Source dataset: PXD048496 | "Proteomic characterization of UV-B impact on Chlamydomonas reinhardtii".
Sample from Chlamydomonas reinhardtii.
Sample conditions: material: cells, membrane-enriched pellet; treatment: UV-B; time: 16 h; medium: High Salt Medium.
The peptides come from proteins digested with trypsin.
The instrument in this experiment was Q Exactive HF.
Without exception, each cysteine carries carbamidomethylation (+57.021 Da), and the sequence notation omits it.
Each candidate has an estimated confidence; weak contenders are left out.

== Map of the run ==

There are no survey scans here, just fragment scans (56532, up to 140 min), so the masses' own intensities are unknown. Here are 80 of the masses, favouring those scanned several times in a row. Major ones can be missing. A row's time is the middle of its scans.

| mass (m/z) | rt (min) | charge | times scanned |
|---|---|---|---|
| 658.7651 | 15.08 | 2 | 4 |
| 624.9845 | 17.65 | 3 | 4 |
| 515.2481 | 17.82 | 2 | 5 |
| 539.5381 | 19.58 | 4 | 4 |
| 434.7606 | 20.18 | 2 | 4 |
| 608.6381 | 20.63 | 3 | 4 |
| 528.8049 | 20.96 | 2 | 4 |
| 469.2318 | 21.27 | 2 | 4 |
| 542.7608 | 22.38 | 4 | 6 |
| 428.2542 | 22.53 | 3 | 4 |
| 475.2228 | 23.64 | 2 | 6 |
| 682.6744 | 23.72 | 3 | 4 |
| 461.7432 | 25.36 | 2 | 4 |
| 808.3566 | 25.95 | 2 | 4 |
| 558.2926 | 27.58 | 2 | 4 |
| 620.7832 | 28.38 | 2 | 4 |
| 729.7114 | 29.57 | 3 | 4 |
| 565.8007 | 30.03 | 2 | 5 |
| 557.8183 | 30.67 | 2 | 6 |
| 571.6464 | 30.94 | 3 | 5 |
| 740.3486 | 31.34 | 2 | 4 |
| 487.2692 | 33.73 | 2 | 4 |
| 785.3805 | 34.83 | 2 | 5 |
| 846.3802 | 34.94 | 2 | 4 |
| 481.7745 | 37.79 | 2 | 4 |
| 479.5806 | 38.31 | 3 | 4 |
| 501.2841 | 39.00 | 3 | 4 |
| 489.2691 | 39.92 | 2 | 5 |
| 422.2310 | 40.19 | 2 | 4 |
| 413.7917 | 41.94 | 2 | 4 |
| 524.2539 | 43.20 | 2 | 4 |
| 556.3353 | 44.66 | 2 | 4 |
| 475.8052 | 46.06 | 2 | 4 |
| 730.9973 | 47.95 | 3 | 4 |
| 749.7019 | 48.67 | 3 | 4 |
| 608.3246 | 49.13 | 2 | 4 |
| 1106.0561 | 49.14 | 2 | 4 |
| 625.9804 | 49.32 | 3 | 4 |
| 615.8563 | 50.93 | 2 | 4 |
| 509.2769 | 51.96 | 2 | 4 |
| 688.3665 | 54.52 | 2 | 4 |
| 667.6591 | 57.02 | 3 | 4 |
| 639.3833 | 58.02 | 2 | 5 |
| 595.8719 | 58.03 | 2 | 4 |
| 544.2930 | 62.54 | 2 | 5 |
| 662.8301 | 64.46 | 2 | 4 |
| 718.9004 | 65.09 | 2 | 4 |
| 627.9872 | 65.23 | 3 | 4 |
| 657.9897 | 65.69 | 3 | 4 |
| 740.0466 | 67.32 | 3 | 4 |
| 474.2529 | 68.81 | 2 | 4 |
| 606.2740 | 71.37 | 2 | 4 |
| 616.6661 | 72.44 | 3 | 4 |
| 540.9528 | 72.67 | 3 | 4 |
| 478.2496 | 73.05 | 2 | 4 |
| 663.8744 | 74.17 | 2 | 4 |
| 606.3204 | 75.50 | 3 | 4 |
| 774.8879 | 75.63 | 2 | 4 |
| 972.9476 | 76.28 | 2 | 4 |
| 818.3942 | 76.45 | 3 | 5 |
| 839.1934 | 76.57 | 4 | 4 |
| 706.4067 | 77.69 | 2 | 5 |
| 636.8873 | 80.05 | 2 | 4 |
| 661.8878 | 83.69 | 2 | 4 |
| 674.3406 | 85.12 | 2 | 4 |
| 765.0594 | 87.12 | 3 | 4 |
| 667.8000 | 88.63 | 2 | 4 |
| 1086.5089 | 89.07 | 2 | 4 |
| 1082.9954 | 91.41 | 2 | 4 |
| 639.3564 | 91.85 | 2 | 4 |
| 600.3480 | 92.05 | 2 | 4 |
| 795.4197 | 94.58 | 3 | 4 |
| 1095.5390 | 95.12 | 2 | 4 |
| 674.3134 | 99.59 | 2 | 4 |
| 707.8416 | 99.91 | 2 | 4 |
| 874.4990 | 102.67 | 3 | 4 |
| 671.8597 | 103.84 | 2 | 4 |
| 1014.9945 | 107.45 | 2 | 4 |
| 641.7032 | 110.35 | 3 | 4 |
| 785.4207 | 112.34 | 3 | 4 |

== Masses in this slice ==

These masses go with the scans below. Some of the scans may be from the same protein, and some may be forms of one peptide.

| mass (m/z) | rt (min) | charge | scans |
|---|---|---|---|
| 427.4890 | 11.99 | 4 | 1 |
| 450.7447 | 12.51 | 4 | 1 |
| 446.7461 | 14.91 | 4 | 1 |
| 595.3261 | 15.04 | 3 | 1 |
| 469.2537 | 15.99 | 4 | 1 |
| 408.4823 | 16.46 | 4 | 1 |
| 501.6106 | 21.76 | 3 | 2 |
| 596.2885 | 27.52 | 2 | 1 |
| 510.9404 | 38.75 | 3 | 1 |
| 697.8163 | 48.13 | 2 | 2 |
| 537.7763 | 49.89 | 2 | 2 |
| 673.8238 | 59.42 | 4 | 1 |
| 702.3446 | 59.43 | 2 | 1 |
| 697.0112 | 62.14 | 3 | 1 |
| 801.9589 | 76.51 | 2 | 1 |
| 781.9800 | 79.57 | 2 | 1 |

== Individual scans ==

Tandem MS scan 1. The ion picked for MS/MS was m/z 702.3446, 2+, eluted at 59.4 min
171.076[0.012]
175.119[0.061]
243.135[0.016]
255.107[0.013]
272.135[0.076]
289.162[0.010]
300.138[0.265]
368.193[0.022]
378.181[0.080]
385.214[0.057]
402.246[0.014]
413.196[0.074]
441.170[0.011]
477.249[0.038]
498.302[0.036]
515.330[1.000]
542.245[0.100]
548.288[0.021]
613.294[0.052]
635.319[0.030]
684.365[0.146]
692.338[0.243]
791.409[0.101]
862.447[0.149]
Assignments: y(3) +CAK 378.181, y(4) +V 477.249, y(5) +A 548.288, y(6) +S 635.319, y(7) +G 692.338, y(8) +V 791.409, y(9) +A 862.447, b(2) +[Formyl]-AA 171.076, b(5) +ELE 542.245
Putative peptide: [Formyl]-AAELEAVGSAVCAK
Certainty: 0.85
Protein: CBS domain-containing protein (CHLRE_12g528000v5, A8J5B8)

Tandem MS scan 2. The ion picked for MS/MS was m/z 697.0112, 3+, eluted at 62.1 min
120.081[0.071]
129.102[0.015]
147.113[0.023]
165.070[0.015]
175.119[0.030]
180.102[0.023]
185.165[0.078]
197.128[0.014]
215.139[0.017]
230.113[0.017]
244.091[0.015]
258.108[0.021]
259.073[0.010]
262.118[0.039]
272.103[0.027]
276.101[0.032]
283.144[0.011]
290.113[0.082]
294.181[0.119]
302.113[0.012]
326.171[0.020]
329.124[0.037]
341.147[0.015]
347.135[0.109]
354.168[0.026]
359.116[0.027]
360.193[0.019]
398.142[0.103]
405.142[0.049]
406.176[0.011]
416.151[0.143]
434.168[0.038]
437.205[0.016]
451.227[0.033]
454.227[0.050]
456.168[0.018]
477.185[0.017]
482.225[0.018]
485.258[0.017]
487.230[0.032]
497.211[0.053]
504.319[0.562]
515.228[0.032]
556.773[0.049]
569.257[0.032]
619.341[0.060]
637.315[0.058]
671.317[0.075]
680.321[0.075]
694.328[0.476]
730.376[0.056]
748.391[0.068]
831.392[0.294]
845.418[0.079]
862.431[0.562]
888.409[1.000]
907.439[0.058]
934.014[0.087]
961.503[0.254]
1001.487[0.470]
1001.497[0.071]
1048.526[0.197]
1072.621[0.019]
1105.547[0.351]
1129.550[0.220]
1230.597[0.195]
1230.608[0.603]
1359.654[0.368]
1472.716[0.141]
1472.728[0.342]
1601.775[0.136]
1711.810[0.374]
Assignments: y(1) +R 175.119, y(3) +FE 451.227, y(4) +W 637.315, y(5) +G 694.328, y(6) +H 831.392, y(7) +G 888.409, y(8) +L 1001.497, y(9) +Q 1129.550, y(10) +T 1230.597, y(11) +E 1359.654, y(11)²⁺ 680.321, y(12) +L 1472.728, y(13) +E 1601.775, b(3) +VLM[Oxidation] 360.193, b(6) +QEL 730.376, y(9)-NH3²⁺ 556.773, y(11)-H2O²⁺ 671.317, y(14)-H2O 1711.810, a(2) 185.165, internal TQ 230.113, internal QE 258.108, internal M[Oxidation]Q 276.101, internal M[Oxidation]QE 405.142, Imm-F 120.081
Putative peptide: VLM[Oxidation]QELETQLGHGWFER
Certainty: 0.99
Protein: CBS domain-containing protein (CHLRE_12g528000v5, A8J5B8)

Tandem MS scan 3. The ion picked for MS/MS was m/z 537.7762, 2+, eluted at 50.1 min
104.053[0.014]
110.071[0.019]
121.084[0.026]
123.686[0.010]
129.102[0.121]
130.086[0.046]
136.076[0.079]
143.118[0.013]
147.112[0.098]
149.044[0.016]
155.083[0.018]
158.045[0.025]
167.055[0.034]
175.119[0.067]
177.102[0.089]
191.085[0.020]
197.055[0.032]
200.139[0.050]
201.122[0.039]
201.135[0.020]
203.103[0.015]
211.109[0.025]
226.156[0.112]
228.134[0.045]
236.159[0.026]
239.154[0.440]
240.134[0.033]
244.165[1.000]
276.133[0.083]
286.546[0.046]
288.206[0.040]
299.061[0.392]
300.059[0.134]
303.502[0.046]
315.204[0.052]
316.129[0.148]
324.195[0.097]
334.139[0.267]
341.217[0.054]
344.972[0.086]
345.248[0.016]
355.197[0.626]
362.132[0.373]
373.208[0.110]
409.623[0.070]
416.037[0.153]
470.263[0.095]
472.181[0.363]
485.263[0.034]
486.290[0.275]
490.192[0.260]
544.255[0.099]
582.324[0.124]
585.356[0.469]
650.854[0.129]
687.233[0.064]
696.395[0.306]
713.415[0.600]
Assignments: y(1) +K 147.112, y(2) +P 244.165, y(3) +E 373.208, y(4) +L 486.290, y(5) +V 585.356, y(6) +Q 713.415, b(1) +[Formyl]-E 158.045, b(3) +GF 362.132, b(4) +Q 490.192, y(1)-H2O 129.102, y(1)-NH3 130.086, y(2)-H2O 226.156, y(3)-H2O 355.197, y(6)-NH3 696.395, b(2)-H2O 197.055, b(4)-H2O 472.181, a(3) 334.139, internal QV-CO 200.139, internal QV 228.134, internal FQ 276.133, internal QVL 341.217, internal QVLE 470.263
Putative peptide: [Formyl]-EGFQVLEPK
Certainty: 0.90
Protein: CBS domain-containing protein (CHLRE_12g528000v5, A8J5B8)

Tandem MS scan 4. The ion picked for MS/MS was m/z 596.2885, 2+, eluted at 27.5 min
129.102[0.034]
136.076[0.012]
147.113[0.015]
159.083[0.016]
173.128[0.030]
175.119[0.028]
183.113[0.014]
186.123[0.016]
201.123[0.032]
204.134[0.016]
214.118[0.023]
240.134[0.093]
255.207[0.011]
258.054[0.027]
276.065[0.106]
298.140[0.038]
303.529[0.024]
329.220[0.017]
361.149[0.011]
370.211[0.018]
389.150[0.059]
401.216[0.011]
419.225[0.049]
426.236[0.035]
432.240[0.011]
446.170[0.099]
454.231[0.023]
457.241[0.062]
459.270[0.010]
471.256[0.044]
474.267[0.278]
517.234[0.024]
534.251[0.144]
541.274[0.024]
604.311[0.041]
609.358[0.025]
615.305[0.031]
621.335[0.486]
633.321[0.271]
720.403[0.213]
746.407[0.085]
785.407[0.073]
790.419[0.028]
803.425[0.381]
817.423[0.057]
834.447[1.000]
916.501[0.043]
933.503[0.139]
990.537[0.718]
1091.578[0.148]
Assignments: y(1) +K 147.113, y(2) +G 204.134, y(4) +NT 419.225, y(5) +D 534.251, y(6) +V 633.321, y(7) +I 746.407, y(8) +G 803.425, y(9) +L 916.501, b(2) +[Formyl]-SC 276.065, b(3) +L 389.150, b(4) +G 446.170, y(1)-H2O 129.102, y(2)-H2O 186.123, y(4)-H2O 401.216, y(6)-H2O 615.305, b(2)-H2O 258.054
Putative peptide: [Formyl]-SCLGIVDNTGK
Certainty: 0.90
Protein: CBS domain-containing protein (CHLRE_12g528000v5, A8J5B8)

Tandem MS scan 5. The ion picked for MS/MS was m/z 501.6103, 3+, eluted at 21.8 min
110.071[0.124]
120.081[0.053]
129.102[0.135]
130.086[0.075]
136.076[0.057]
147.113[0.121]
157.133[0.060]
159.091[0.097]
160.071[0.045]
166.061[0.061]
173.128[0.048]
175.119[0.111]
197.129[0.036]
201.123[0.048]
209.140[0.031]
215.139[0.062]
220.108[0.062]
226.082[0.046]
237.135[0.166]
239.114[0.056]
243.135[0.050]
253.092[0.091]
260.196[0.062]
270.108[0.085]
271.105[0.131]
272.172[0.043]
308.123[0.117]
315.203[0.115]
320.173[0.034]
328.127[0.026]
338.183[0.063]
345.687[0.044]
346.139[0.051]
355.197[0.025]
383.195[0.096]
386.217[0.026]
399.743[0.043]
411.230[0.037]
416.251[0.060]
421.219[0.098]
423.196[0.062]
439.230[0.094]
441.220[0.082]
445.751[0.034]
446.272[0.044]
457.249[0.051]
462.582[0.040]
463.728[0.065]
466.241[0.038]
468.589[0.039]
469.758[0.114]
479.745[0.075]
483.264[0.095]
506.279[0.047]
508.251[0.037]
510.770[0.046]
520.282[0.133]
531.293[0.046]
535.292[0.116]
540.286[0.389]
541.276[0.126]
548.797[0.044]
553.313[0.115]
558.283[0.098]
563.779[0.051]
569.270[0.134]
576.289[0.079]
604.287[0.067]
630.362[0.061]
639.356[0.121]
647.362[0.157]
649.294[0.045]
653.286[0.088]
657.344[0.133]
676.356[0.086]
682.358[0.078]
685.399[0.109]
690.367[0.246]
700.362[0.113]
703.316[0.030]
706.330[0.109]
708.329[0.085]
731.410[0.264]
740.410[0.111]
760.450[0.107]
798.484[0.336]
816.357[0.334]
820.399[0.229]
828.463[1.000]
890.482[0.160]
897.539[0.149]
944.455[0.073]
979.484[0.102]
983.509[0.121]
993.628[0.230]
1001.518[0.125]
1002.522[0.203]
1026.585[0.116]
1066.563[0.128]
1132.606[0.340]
Assignments: y(1) +K 147.113, y(2) +L 260.196, y(3) +W 446.272, y(6) +GDL 731.410, y(7) +P 828.463, y(8)²⁺ +H 483.264, y(9) +T 1066.563, y(12)³⁺ +HTV 468.589, b(2) +VH 237.135, b(3) +T 338.183, b(9) 944.455, y(1)-H2O 129.102, y(1)-NH3 130.086, b(3)-H2O 320.173, b(5)-H2O 520.282, b(6)-H2O 657.344, b(9)-H2O²⁺ 463.728, a(2) 209.140, internal PGD 270.108, internal PGDL 383.195, internal HTVT 439.230, internal PGDLW 569.270, internal PGDLWL 682.358, Imm-H 110.071, Imm-W 159.091
Putative peptide: VHTVTHPGDLWLK
Certainty: 0.99
Protein: CBS domain-containing protein (CHLRE_12g528000v5, A8J5B8)

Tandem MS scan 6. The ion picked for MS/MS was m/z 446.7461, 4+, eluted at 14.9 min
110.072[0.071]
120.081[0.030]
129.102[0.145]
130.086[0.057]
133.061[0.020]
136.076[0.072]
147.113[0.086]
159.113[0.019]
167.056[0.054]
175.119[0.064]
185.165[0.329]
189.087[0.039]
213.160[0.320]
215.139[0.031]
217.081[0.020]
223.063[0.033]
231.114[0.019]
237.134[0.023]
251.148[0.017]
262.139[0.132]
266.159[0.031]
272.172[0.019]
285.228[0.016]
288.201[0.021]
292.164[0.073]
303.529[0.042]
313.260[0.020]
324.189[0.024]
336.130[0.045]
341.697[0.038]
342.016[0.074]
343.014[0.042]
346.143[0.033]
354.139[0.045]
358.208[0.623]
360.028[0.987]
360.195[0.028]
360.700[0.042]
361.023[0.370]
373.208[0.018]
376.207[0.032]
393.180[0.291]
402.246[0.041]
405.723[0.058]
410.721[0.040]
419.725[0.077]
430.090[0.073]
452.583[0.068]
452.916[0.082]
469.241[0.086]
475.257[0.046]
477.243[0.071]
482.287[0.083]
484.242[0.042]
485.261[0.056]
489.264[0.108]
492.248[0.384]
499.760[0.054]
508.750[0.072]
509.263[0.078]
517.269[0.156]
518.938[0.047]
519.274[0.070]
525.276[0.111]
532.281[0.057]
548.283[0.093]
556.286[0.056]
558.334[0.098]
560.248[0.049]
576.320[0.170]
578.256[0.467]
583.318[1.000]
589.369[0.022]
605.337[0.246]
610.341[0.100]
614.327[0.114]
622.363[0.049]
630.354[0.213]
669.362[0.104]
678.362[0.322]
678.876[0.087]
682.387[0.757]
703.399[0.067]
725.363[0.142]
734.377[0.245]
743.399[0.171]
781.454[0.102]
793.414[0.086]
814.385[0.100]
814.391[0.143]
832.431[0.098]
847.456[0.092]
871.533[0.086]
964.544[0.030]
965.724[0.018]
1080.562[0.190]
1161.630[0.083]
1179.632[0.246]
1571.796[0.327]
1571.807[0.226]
Assignments: y(1) +K 147.113, y(2) +D 262.139, y(3) +M 393.180, y(4) +V 492.248, y(5) +L 605.337, y(6) +E 734.377, y(7) +L 847.456, y(11)³⁺ 452.583, y(13) +SE 1571.807, b(2) +LV 213.160, b(10) 1179.632, y(1)-H2O 129.102, y(1)-NH3 130.086, y(11)-H2O²⁺ 669.362, b(5)-H2O 548.283, b(10)-H2O 1161.630, a(2) 185.165, internal SEH-H2O 336.130, internal VMD 346.143, internal SEH 354.139, Imm-H 110.072, y(11)³⁺ isotope 452.916
Putative peptide: LVSEHKDKLELVMDK
Certainty: 0.99
Protein: CBS domain-containing protein (CHLRE_12g528000v5, A8J5B8)

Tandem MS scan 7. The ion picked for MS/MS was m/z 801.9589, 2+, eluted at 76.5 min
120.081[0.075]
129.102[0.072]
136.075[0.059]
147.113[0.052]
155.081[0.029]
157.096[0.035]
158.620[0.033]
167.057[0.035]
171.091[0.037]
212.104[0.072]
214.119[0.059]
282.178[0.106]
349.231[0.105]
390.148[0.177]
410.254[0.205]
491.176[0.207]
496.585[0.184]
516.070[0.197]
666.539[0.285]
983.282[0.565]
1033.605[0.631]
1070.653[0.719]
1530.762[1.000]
Assignments: y(1) +K 147.113, y(10) 1070.653, b(2) +GV 157.096, b(3) +G 214.119, a(2) 129.102, Imm-F 120.081
Putative peptide: GVGATFLSVETPLAIK
Certainty: 0.60
Protein: Uncharacterized protein (CHLRE_06g278096v5, A0A2K3DNU7), if the peptide is right

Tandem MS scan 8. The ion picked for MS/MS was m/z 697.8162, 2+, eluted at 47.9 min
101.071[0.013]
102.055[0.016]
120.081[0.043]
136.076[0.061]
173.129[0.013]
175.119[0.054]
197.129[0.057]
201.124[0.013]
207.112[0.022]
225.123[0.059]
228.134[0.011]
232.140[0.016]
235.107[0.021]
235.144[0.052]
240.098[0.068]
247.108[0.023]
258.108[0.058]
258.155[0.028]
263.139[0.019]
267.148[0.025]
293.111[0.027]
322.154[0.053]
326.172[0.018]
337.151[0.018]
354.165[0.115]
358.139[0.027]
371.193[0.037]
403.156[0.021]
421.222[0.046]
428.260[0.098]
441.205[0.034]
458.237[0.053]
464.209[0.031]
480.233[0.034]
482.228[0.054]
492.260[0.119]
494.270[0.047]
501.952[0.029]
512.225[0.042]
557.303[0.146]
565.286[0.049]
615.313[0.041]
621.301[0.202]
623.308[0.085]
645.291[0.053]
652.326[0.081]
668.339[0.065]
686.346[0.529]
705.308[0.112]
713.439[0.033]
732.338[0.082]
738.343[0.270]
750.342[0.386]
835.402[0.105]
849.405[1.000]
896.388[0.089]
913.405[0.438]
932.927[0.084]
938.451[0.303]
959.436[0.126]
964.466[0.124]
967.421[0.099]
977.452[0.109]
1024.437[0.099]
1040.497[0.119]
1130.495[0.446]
Assignments: y(1) +R 175.119, y(2) +M[Oxidation] 322.154, y(3) +V 421.222, y(4) +A 492.260, y(5) +E 621.301, y(6) +E 750.342, y(7) +Y 913.405, b(2) +[Gln->pyro-Glu]-QL 225.123, b(3) +E 354.165, b(4) +Q 482.228, b(5) +Y 645.291, y(2)-CH4SO 258.155, y(4)-CH4SO 428.260, y(5)-CH4SO 557.303, y(6)-CH4SO 686.346, y(6)-H2O 732.338, y(7)-CH4SO 849.405, y(7)-NH3 896.388, y(8)-NH3 1024.437, b(2)-H2O 207.112, b(4)-H2O 464.209, a(2) 197.129, a(3) 326.172, internal LEQ 371.193, Imm-Q 101.071, Imm-E 102.055, Imm-Y 136.076
Putative peptide: [Gln->pyro-Glu]-QLEQYEEAVM[Oxidation]R
Certainty: 0.99
Protein: Uncharacterized protein (CHLRE_01g000850v5, A8JD41)

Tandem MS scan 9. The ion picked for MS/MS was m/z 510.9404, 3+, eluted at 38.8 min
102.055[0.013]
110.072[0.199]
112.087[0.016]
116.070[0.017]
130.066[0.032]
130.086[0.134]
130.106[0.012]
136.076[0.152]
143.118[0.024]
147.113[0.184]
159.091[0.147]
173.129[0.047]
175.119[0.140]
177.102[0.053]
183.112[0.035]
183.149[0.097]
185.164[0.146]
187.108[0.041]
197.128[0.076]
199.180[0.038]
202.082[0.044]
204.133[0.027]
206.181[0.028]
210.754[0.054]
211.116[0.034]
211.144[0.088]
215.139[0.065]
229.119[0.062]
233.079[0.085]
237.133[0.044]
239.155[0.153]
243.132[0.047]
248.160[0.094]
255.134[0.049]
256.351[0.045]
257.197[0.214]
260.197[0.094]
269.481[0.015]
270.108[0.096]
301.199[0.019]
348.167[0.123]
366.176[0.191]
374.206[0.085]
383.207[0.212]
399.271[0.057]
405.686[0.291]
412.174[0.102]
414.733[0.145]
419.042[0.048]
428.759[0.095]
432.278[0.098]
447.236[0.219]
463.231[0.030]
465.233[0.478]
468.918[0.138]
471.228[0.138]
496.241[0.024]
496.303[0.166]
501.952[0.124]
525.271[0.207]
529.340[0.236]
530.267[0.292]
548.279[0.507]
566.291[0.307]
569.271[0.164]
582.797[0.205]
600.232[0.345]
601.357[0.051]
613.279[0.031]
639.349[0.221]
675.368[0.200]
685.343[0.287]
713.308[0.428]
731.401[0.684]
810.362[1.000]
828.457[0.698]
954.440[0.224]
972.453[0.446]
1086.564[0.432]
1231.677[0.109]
Relative to scan 5, this peptide measures about 27.99 Da heavier. Shared peaks include that scan's y(1), y(2), y(6) and y(7). Moved by the same mass: that scan's b(3) to 366.176, b(9) to 972.453.
Assignments: y(1) +K 147.113, y(2) +L 260.197, y(6) 731.401, y(7) +P 828.457, y(7)²⁺ 414.733, b(3) +[Formyl]-VHT 366.176, b(5) +VT 566.291, b(9) 972.453, y(1)-NH3 130.086, y(9)-NH3²⁺ 525.271, b(3)-H2O 348.167, b(4)-H2O 447.236, b(5)-H2O 548.279, b(6)-H2O 685.343, b(9)-H2O 954.440, a(2) 237.133, internal PGD 270.108, internal PGDLW 569.271, Imm-H 110.072, Imm-W 159.091
Putative peptide: [Formyl]-VHTVTHPGDLWLK
Certainty: 0.90
Protein: CBS domain-containing protein (CHLRE_12g528000v5, A8J5B8)

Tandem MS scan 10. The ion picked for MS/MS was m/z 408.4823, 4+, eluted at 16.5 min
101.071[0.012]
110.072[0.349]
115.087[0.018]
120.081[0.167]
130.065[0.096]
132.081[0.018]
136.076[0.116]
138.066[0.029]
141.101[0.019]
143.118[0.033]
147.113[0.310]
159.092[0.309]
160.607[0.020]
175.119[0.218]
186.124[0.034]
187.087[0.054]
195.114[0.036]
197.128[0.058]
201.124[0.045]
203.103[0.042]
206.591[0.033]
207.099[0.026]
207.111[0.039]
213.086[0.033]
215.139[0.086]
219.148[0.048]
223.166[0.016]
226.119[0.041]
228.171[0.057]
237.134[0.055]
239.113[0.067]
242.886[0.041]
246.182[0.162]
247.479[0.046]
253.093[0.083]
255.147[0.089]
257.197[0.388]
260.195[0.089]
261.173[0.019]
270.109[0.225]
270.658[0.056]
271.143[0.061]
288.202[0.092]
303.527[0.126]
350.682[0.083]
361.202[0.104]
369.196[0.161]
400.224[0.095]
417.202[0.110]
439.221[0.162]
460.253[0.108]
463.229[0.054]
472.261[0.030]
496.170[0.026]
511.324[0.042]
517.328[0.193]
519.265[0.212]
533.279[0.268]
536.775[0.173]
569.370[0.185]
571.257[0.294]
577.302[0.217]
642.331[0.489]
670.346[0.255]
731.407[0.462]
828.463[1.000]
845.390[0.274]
Relative to scan 5, this peptide measures about 128.09 Da heavier. The peaks in common include that scan's y(1), y(2), y(6) and y(7).
Assignments: y(1) +K 147.113, y(2) +L 260.195, y(6) 731.407, y(7) +P 828.463, b(2) +KV 228.171, b(10)²⁺ 536.775, internal PGD 270.109, Imm-H 110.072, Imm-W 159.092
Putative peptide: KVHTVTHPGDLWLK
Certainty: 0.90
Protein: CBS domain-containing protein (CHLRE_12g528000v5, A8J5B8)

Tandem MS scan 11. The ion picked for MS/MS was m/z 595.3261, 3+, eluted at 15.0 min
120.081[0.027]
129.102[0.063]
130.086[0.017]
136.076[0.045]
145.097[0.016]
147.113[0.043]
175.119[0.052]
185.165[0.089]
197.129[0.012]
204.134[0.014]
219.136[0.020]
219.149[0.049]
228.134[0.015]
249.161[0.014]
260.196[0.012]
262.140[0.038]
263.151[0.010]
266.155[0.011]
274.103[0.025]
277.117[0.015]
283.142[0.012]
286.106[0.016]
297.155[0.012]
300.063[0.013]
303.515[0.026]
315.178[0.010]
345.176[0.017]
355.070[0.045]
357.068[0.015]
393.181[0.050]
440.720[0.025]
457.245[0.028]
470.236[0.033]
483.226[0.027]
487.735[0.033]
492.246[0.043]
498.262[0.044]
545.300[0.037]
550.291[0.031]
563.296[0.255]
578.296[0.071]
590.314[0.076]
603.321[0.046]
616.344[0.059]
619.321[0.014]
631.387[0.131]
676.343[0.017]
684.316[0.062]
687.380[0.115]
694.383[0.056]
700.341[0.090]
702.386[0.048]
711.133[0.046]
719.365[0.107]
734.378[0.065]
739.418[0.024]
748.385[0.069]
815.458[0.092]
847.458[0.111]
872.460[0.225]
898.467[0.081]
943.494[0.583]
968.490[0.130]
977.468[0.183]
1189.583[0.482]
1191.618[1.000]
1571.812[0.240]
Same neutral mass as scan 6, in a different charge state and at about the same time. The peaks in common include that scan's y(1), y(2), y(3), y(4), y(6), y(7) and y(13).
Assignments: y(1) +K 147.113, y(2) +D 262.140, y(3) +M 393.181, y(4) +V 492.246, y(6) +EL 734.378, y(7) +L 847.458, y(13) 1571.812, b(6) 694.383, b(10)²⁺ 590.314, y(1)-H2O 129.102, y(1)-NH3 130.086, b(12)-H2O²⁺ 687.380, a(2) 185.165
Putative peptide: LVSEHKDKLELVMDK
Certainty: 0.99
Protein: CBS domain-containing protein (CHLRE_12g528000v5, A8J5B8)

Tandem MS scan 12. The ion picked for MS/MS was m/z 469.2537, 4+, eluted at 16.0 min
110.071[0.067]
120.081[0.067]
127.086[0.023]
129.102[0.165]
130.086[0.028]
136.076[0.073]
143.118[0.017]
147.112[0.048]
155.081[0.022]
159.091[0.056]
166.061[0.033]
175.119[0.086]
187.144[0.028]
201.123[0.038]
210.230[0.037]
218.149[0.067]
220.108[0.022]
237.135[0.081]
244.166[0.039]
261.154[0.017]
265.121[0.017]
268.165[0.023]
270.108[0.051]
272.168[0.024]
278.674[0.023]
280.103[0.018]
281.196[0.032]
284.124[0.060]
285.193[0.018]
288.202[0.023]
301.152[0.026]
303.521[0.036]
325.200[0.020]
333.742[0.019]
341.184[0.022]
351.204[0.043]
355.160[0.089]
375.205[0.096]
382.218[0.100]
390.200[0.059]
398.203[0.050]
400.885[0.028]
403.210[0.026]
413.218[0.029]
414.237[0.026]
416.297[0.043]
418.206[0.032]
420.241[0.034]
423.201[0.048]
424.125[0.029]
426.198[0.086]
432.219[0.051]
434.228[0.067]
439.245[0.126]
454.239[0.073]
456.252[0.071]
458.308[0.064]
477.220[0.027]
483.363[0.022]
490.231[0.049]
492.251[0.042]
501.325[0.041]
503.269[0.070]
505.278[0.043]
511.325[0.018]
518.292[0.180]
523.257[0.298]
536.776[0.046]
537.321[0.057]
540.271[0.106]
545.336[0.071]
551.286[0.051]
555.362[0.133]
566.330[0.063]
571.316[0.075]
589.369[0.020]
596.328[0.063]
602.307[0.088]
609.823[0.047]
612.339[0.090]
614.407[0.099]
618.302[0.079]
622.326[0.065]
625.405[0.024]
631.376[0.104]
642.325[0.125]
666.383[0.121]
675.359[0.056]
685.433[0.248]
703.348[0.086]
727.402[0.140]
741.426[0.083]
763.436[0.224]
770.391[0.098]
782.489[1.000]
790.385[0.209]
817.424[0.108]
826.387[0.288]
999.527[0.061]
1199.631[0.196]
Against scan 5, this peptide measures about 371.18 Da heavier. Shared peaks include that scan's b(2) and y(1). Shifted by that mass: scan 5's y(2) to 631.376 (y(6) here), y(7) to 1199.631 (y(11) here).
Assignments: y(1) +K 147.112, y(2) +A 218.149, y(4) +GD 390.200, y(5) +K 518.292, y(6) +L 631.376, y(11) 1199.631, b(2) +VH 237.135, b(6) 675.359, y(1)-H2O 129.102, y(1)-NH3 130.086, y(2)-NH3 201.123, Imm-H 110.071, Imm-W 159.091
Putative peptide: VHTVTHPGDLWLKGDAK
Certainty: 0.90
Protein: CBS domain-containing protein (CHLRE_12g528000v5, A8J5B8)

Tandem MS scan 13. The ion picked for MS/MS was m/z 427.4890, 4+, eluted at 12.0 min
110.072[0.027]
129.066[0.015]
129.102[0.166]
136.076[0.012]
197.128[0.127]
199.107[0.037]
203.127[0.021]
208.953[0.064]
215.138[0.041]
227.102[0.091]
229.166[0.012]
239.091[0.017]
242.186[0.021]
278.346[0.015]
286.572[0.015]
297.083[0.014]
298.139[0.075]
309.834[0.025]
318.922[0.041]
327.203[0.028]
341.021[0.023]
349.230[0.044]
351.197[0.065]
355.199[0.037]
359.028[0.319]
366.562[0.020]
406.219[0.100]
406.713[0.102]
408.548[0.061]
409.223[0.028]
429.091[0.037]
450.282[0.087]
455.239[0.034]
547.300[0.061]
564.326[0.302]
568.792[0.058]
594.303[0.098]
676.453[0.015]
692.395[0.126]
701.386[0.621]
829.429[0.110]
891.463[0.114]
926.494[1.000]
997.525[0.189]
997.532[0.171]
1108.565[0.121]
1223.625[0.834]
Assignments: y(3) +FKR 450.282, y(4) +N 564.326, y(5) +H 701.386, y(5)²⁺ 351.197, y(7) +PQ 926.494, y(8) +A 997.532, y(10) +PE 1223.625, y(10)³⁺ 408.548, y(4)-NH3 547.300, y(6)-NH3²⁺ 406.713, y(7)-NH3²⁺ 455.239, y(9)-H2O 1108.565, b(6)-H2O 692.395, a(2) 215.138, internal PE-CO 199.107, internal PE 227.102, internal IK 242.186, internal PEA 298.139, internal KPE 355.199, Imm-H 110.072
Putative peptide: EIIKPEAPQHNFKR
Certainty: 0.99
Protein: CBS domain-containing protein (CHLRE_12g528000v5, A8J5B8)

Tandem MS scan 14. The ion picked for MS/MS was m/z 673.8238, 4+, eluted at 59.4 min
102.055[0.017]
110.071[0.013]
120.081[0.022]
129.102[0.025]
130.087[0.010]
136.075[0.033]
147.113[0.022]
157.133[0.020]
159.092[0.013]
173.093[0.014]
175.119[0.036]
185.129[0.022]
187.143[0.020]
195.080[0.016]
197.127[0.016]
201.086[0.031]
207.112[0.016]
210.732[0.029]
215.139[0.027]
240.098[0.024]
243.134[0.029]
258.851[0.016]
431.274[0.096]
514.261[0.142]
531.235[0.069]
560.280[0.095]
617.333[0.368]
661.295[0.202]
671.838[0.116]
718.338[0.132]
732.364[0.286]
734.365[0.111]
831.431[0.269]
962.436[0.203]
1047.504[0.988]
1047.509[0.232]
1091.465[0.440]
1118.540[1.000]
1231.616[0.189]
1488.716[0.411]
Assignments: y(1) +R 175.119, y(3) +KQ 431.274, y(5) +AD 617.333, y(6) +D 732.364, y(7) +V 831.431, y(9) +SE 1047.509, y(10) +A 1118.540, y(11) +L 1231.616, y(13) +EQ 1488.716, b(4) 514.261, b(5) +M[Oxidation] 661.295, b(8) +TEA 962.436, b(9) +E 1091.465, y(12)-NH3²⁺ 671.838, b(2)-NH3²⁺ 120.081, internal LA-CO 157.133, internal EA-CO 173.093, internal LA 185.129, internal EA 201.086, internal EL-CO 215.139, internal EL 243.134, Imm-E 102.055
Putative peptide: RVEEM[Oxidation]TEAELEQLASEVDADKQR
Certainty: 0.99
Protein: Uncharacterized protein (CHLRE_01g000850v5, A8JD41)

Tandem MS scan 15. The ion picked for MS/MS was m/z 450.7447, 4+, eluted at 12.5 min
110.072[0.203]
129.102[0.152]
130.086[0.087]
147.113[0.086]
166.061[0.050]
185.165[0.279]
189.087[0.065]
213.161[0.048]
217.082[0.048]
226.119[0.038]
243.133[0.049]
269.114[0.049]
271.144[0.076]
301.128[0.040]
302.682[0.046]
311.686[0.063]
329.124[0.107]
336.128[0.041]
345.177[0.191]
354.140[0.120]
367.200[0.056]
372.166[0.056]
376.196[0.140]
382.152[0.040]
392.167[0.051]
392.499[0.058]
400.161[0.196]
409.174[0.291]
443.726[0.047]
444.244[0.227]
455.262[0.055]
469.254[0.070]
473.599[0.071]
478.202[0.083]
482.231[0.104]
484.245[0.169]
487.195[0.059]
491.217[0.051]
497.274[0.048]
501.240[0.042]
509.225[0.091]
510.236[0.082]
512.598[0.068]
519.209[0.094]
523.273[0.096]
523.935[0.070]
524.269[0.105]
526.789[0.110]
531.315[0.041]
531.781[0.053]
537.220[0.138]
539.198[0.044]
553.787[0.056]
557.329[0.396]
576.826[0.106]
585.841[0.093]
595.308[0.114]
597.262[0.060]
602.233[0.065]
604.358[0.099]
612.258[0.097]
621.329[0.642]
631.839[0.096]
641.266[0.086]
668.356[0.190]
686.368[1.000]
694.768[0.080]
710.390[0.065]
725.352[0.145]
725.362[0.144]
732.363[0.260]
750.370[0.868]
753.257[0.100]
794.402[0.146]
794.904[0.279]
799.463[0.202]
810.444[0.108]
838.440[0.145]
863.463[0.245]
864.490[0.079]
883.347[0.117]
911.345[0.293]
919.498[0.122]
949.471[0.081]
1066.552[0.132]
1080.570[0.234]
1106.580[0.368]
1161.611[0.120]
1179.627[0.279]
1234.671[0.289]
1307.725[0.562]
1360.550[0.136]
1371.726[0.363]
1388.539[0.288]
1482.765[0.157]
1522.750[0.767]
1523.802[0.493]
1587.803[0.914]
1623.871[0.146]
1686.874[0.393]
Against scan 11, this peptide measures about 15.99 Da heavier. Shared peaks include that scan's y(1). Moved by the same mass: that scan's y(3) to 409.174, y(6) to 750.370, y(7) to 863.463, y(13) to 1587.803.
Assignments: y(1) +K 147.113, y(3) +M[Oxidation]D 409.174, y(5) +LV 621.329, y(6) +E 750.370, y(7) +L 863.463, y(9) +DK 1106.580, y(9)²⁺ 553.787, y(10) +K 1234.671, y(11) +H 1371.726, y(11)²⁺ 686.368, y(13) +SE 1587.803, y(13)²⁺ 794.402, y(14) +V 1686.874, b(2) +LV 213.161, b(8)²⁺ 469.254, b(10) +LE 1179.627, y(1)-H2O 129.102, y(1)-NH3 130.086, y(3)-CH4SO 345.177, y(4)-CH4SO 444.244, y(4)-NH3 491.217, y(5)-CH4SO 557.329, y(6)-H2O 732.363, y(11)-CH4SO 1307.725, y(12)-H2O 1482.765, y(13)-CH4SO 1523.802, b(8)-H2O 919.498, b(10)-H2O 1161.611, a(2) 185.165, internal SE-CO 189.087, internal SE 217.082, internal LE 243.133, internal SEH-H2O 336.128, internal SEH 354.140, Imm-H 110.072, y(13)²⁺ isotope 794.904
Putative peptide: LVSEHKDKLELVM[Oxidation]DK
Certainty: 0.99
Protein: CBS domain-containing protein (CHLRE_12g528000v5, A8J5B8)

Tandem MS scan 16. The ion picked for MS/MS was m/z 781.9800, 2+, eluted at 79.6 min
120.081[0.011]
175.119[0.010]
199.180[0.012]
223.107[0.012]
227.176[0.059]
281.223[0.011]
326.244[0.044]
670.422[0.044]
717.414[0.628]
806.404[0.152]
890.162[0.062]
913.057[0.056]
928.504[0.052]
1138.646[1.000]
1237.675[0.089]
Assignments: y(1) +R 175.119, y(6) 670.422, y(8) +EE 928.504, y(10) +PL 1138.646, b(2) +LL 227.176, b(3) +V 326.244, a(2) 199.180
Putative peptide: LLVVPLEESPVVLR
Certainty: 0.90
Protein: Uncharacterized protein (CHLRE_02g083850v5, A0A2K3E0R6)

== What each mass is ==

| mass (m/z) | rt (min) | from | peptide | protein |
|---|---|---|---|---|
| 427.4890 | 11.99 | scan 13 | EIIKPEAPQHNFKR | CBS domain-containing protein (A8J5B8) |
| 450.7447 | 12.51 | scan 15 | LVSEHKDKLELVM[Oxidation]DK | CBS domain-containing protein (A8J5B8) |
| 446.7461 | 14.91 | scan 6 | LVSEHKDKLELVMDK | CBS domain-containing protein (A8J5B8) |
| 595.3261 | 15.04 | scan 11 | LVSEHKDKLELVMDK | CBS domain-containing protein (A8J5B8) |
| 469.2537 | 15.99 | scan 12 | VHTVTHPGDLWLKGDAK | CBS domain-containing protein (A8J5B8) |
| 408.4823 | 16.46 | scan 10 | KVHTVTHPGDLWLK | CBS domain-containing protein (A8J5B8) |
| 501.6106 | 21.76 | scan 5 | VHTVTHPGDLWLK | CBS domain-containing protein (A8J5B8) |
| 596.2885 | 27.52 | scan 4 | [Formyl]-SCLGIVDNTGK | CBS domain-containing protein (A8J5B8) |
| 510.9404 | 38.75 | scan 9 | [Formyl]-VHTVTHPGDLWLK | CBS domain-containing protein (A8J5B8) |
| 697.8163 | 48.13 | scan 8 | [Gln->pyro-Glu]-QLEQYEEAVM[Oxidation]R | Uncharacterized protein (A8JD41) |
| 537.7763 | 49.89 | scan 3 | [Formyl]-EGFQVLEPK | CBS domain-containing protein (A8J5B8) |
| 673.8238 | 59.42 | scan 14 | RVEEM[Oxidation]TEAELEQLASEVDADKQR | Uncharacterized protein (A8JD41) |
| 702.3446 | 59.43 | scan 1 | [Formyl]-AAELEAVGSAVCAK | CBS domain-containing protein (A8J5B8) |
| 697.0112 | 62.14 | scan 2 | VLM[Oxidation]QELETQLGHGWFER | CBS domain-containing protein (A8J5B8) |
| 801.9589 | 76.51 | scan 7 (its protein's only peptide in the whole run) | GVGATFLSVETPLAIK (uncertain) | Uncharacterized protein (A0A2K3DNU7), if the peptide is right (rests on one peptide) |
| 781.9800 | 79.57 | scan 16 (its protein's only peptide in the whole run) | LLVVPLEESPVVLR | Uncharacterized protein (A0A2K3E0R6) (rests on one peptide) |

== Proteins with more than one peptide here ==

- Scans 1, 2, 3, 4, 5, 6, 9, 10, 11, 12, 13 and 15: 9 peptides of CBS domain-containing protein (CHLRE_12g528000v5, A8J5B8). These scans cover residues 76-92, 98-129, 138-146, 199-213, 247-257 and 367-380 of its 409 residues.
- Scans 8 and 14: 2 peptides of Uncharacterized protein (CHLRE_01g000850v5, A8JD41). These scans cover residues 143-153 and 155-177 of its 190 residues.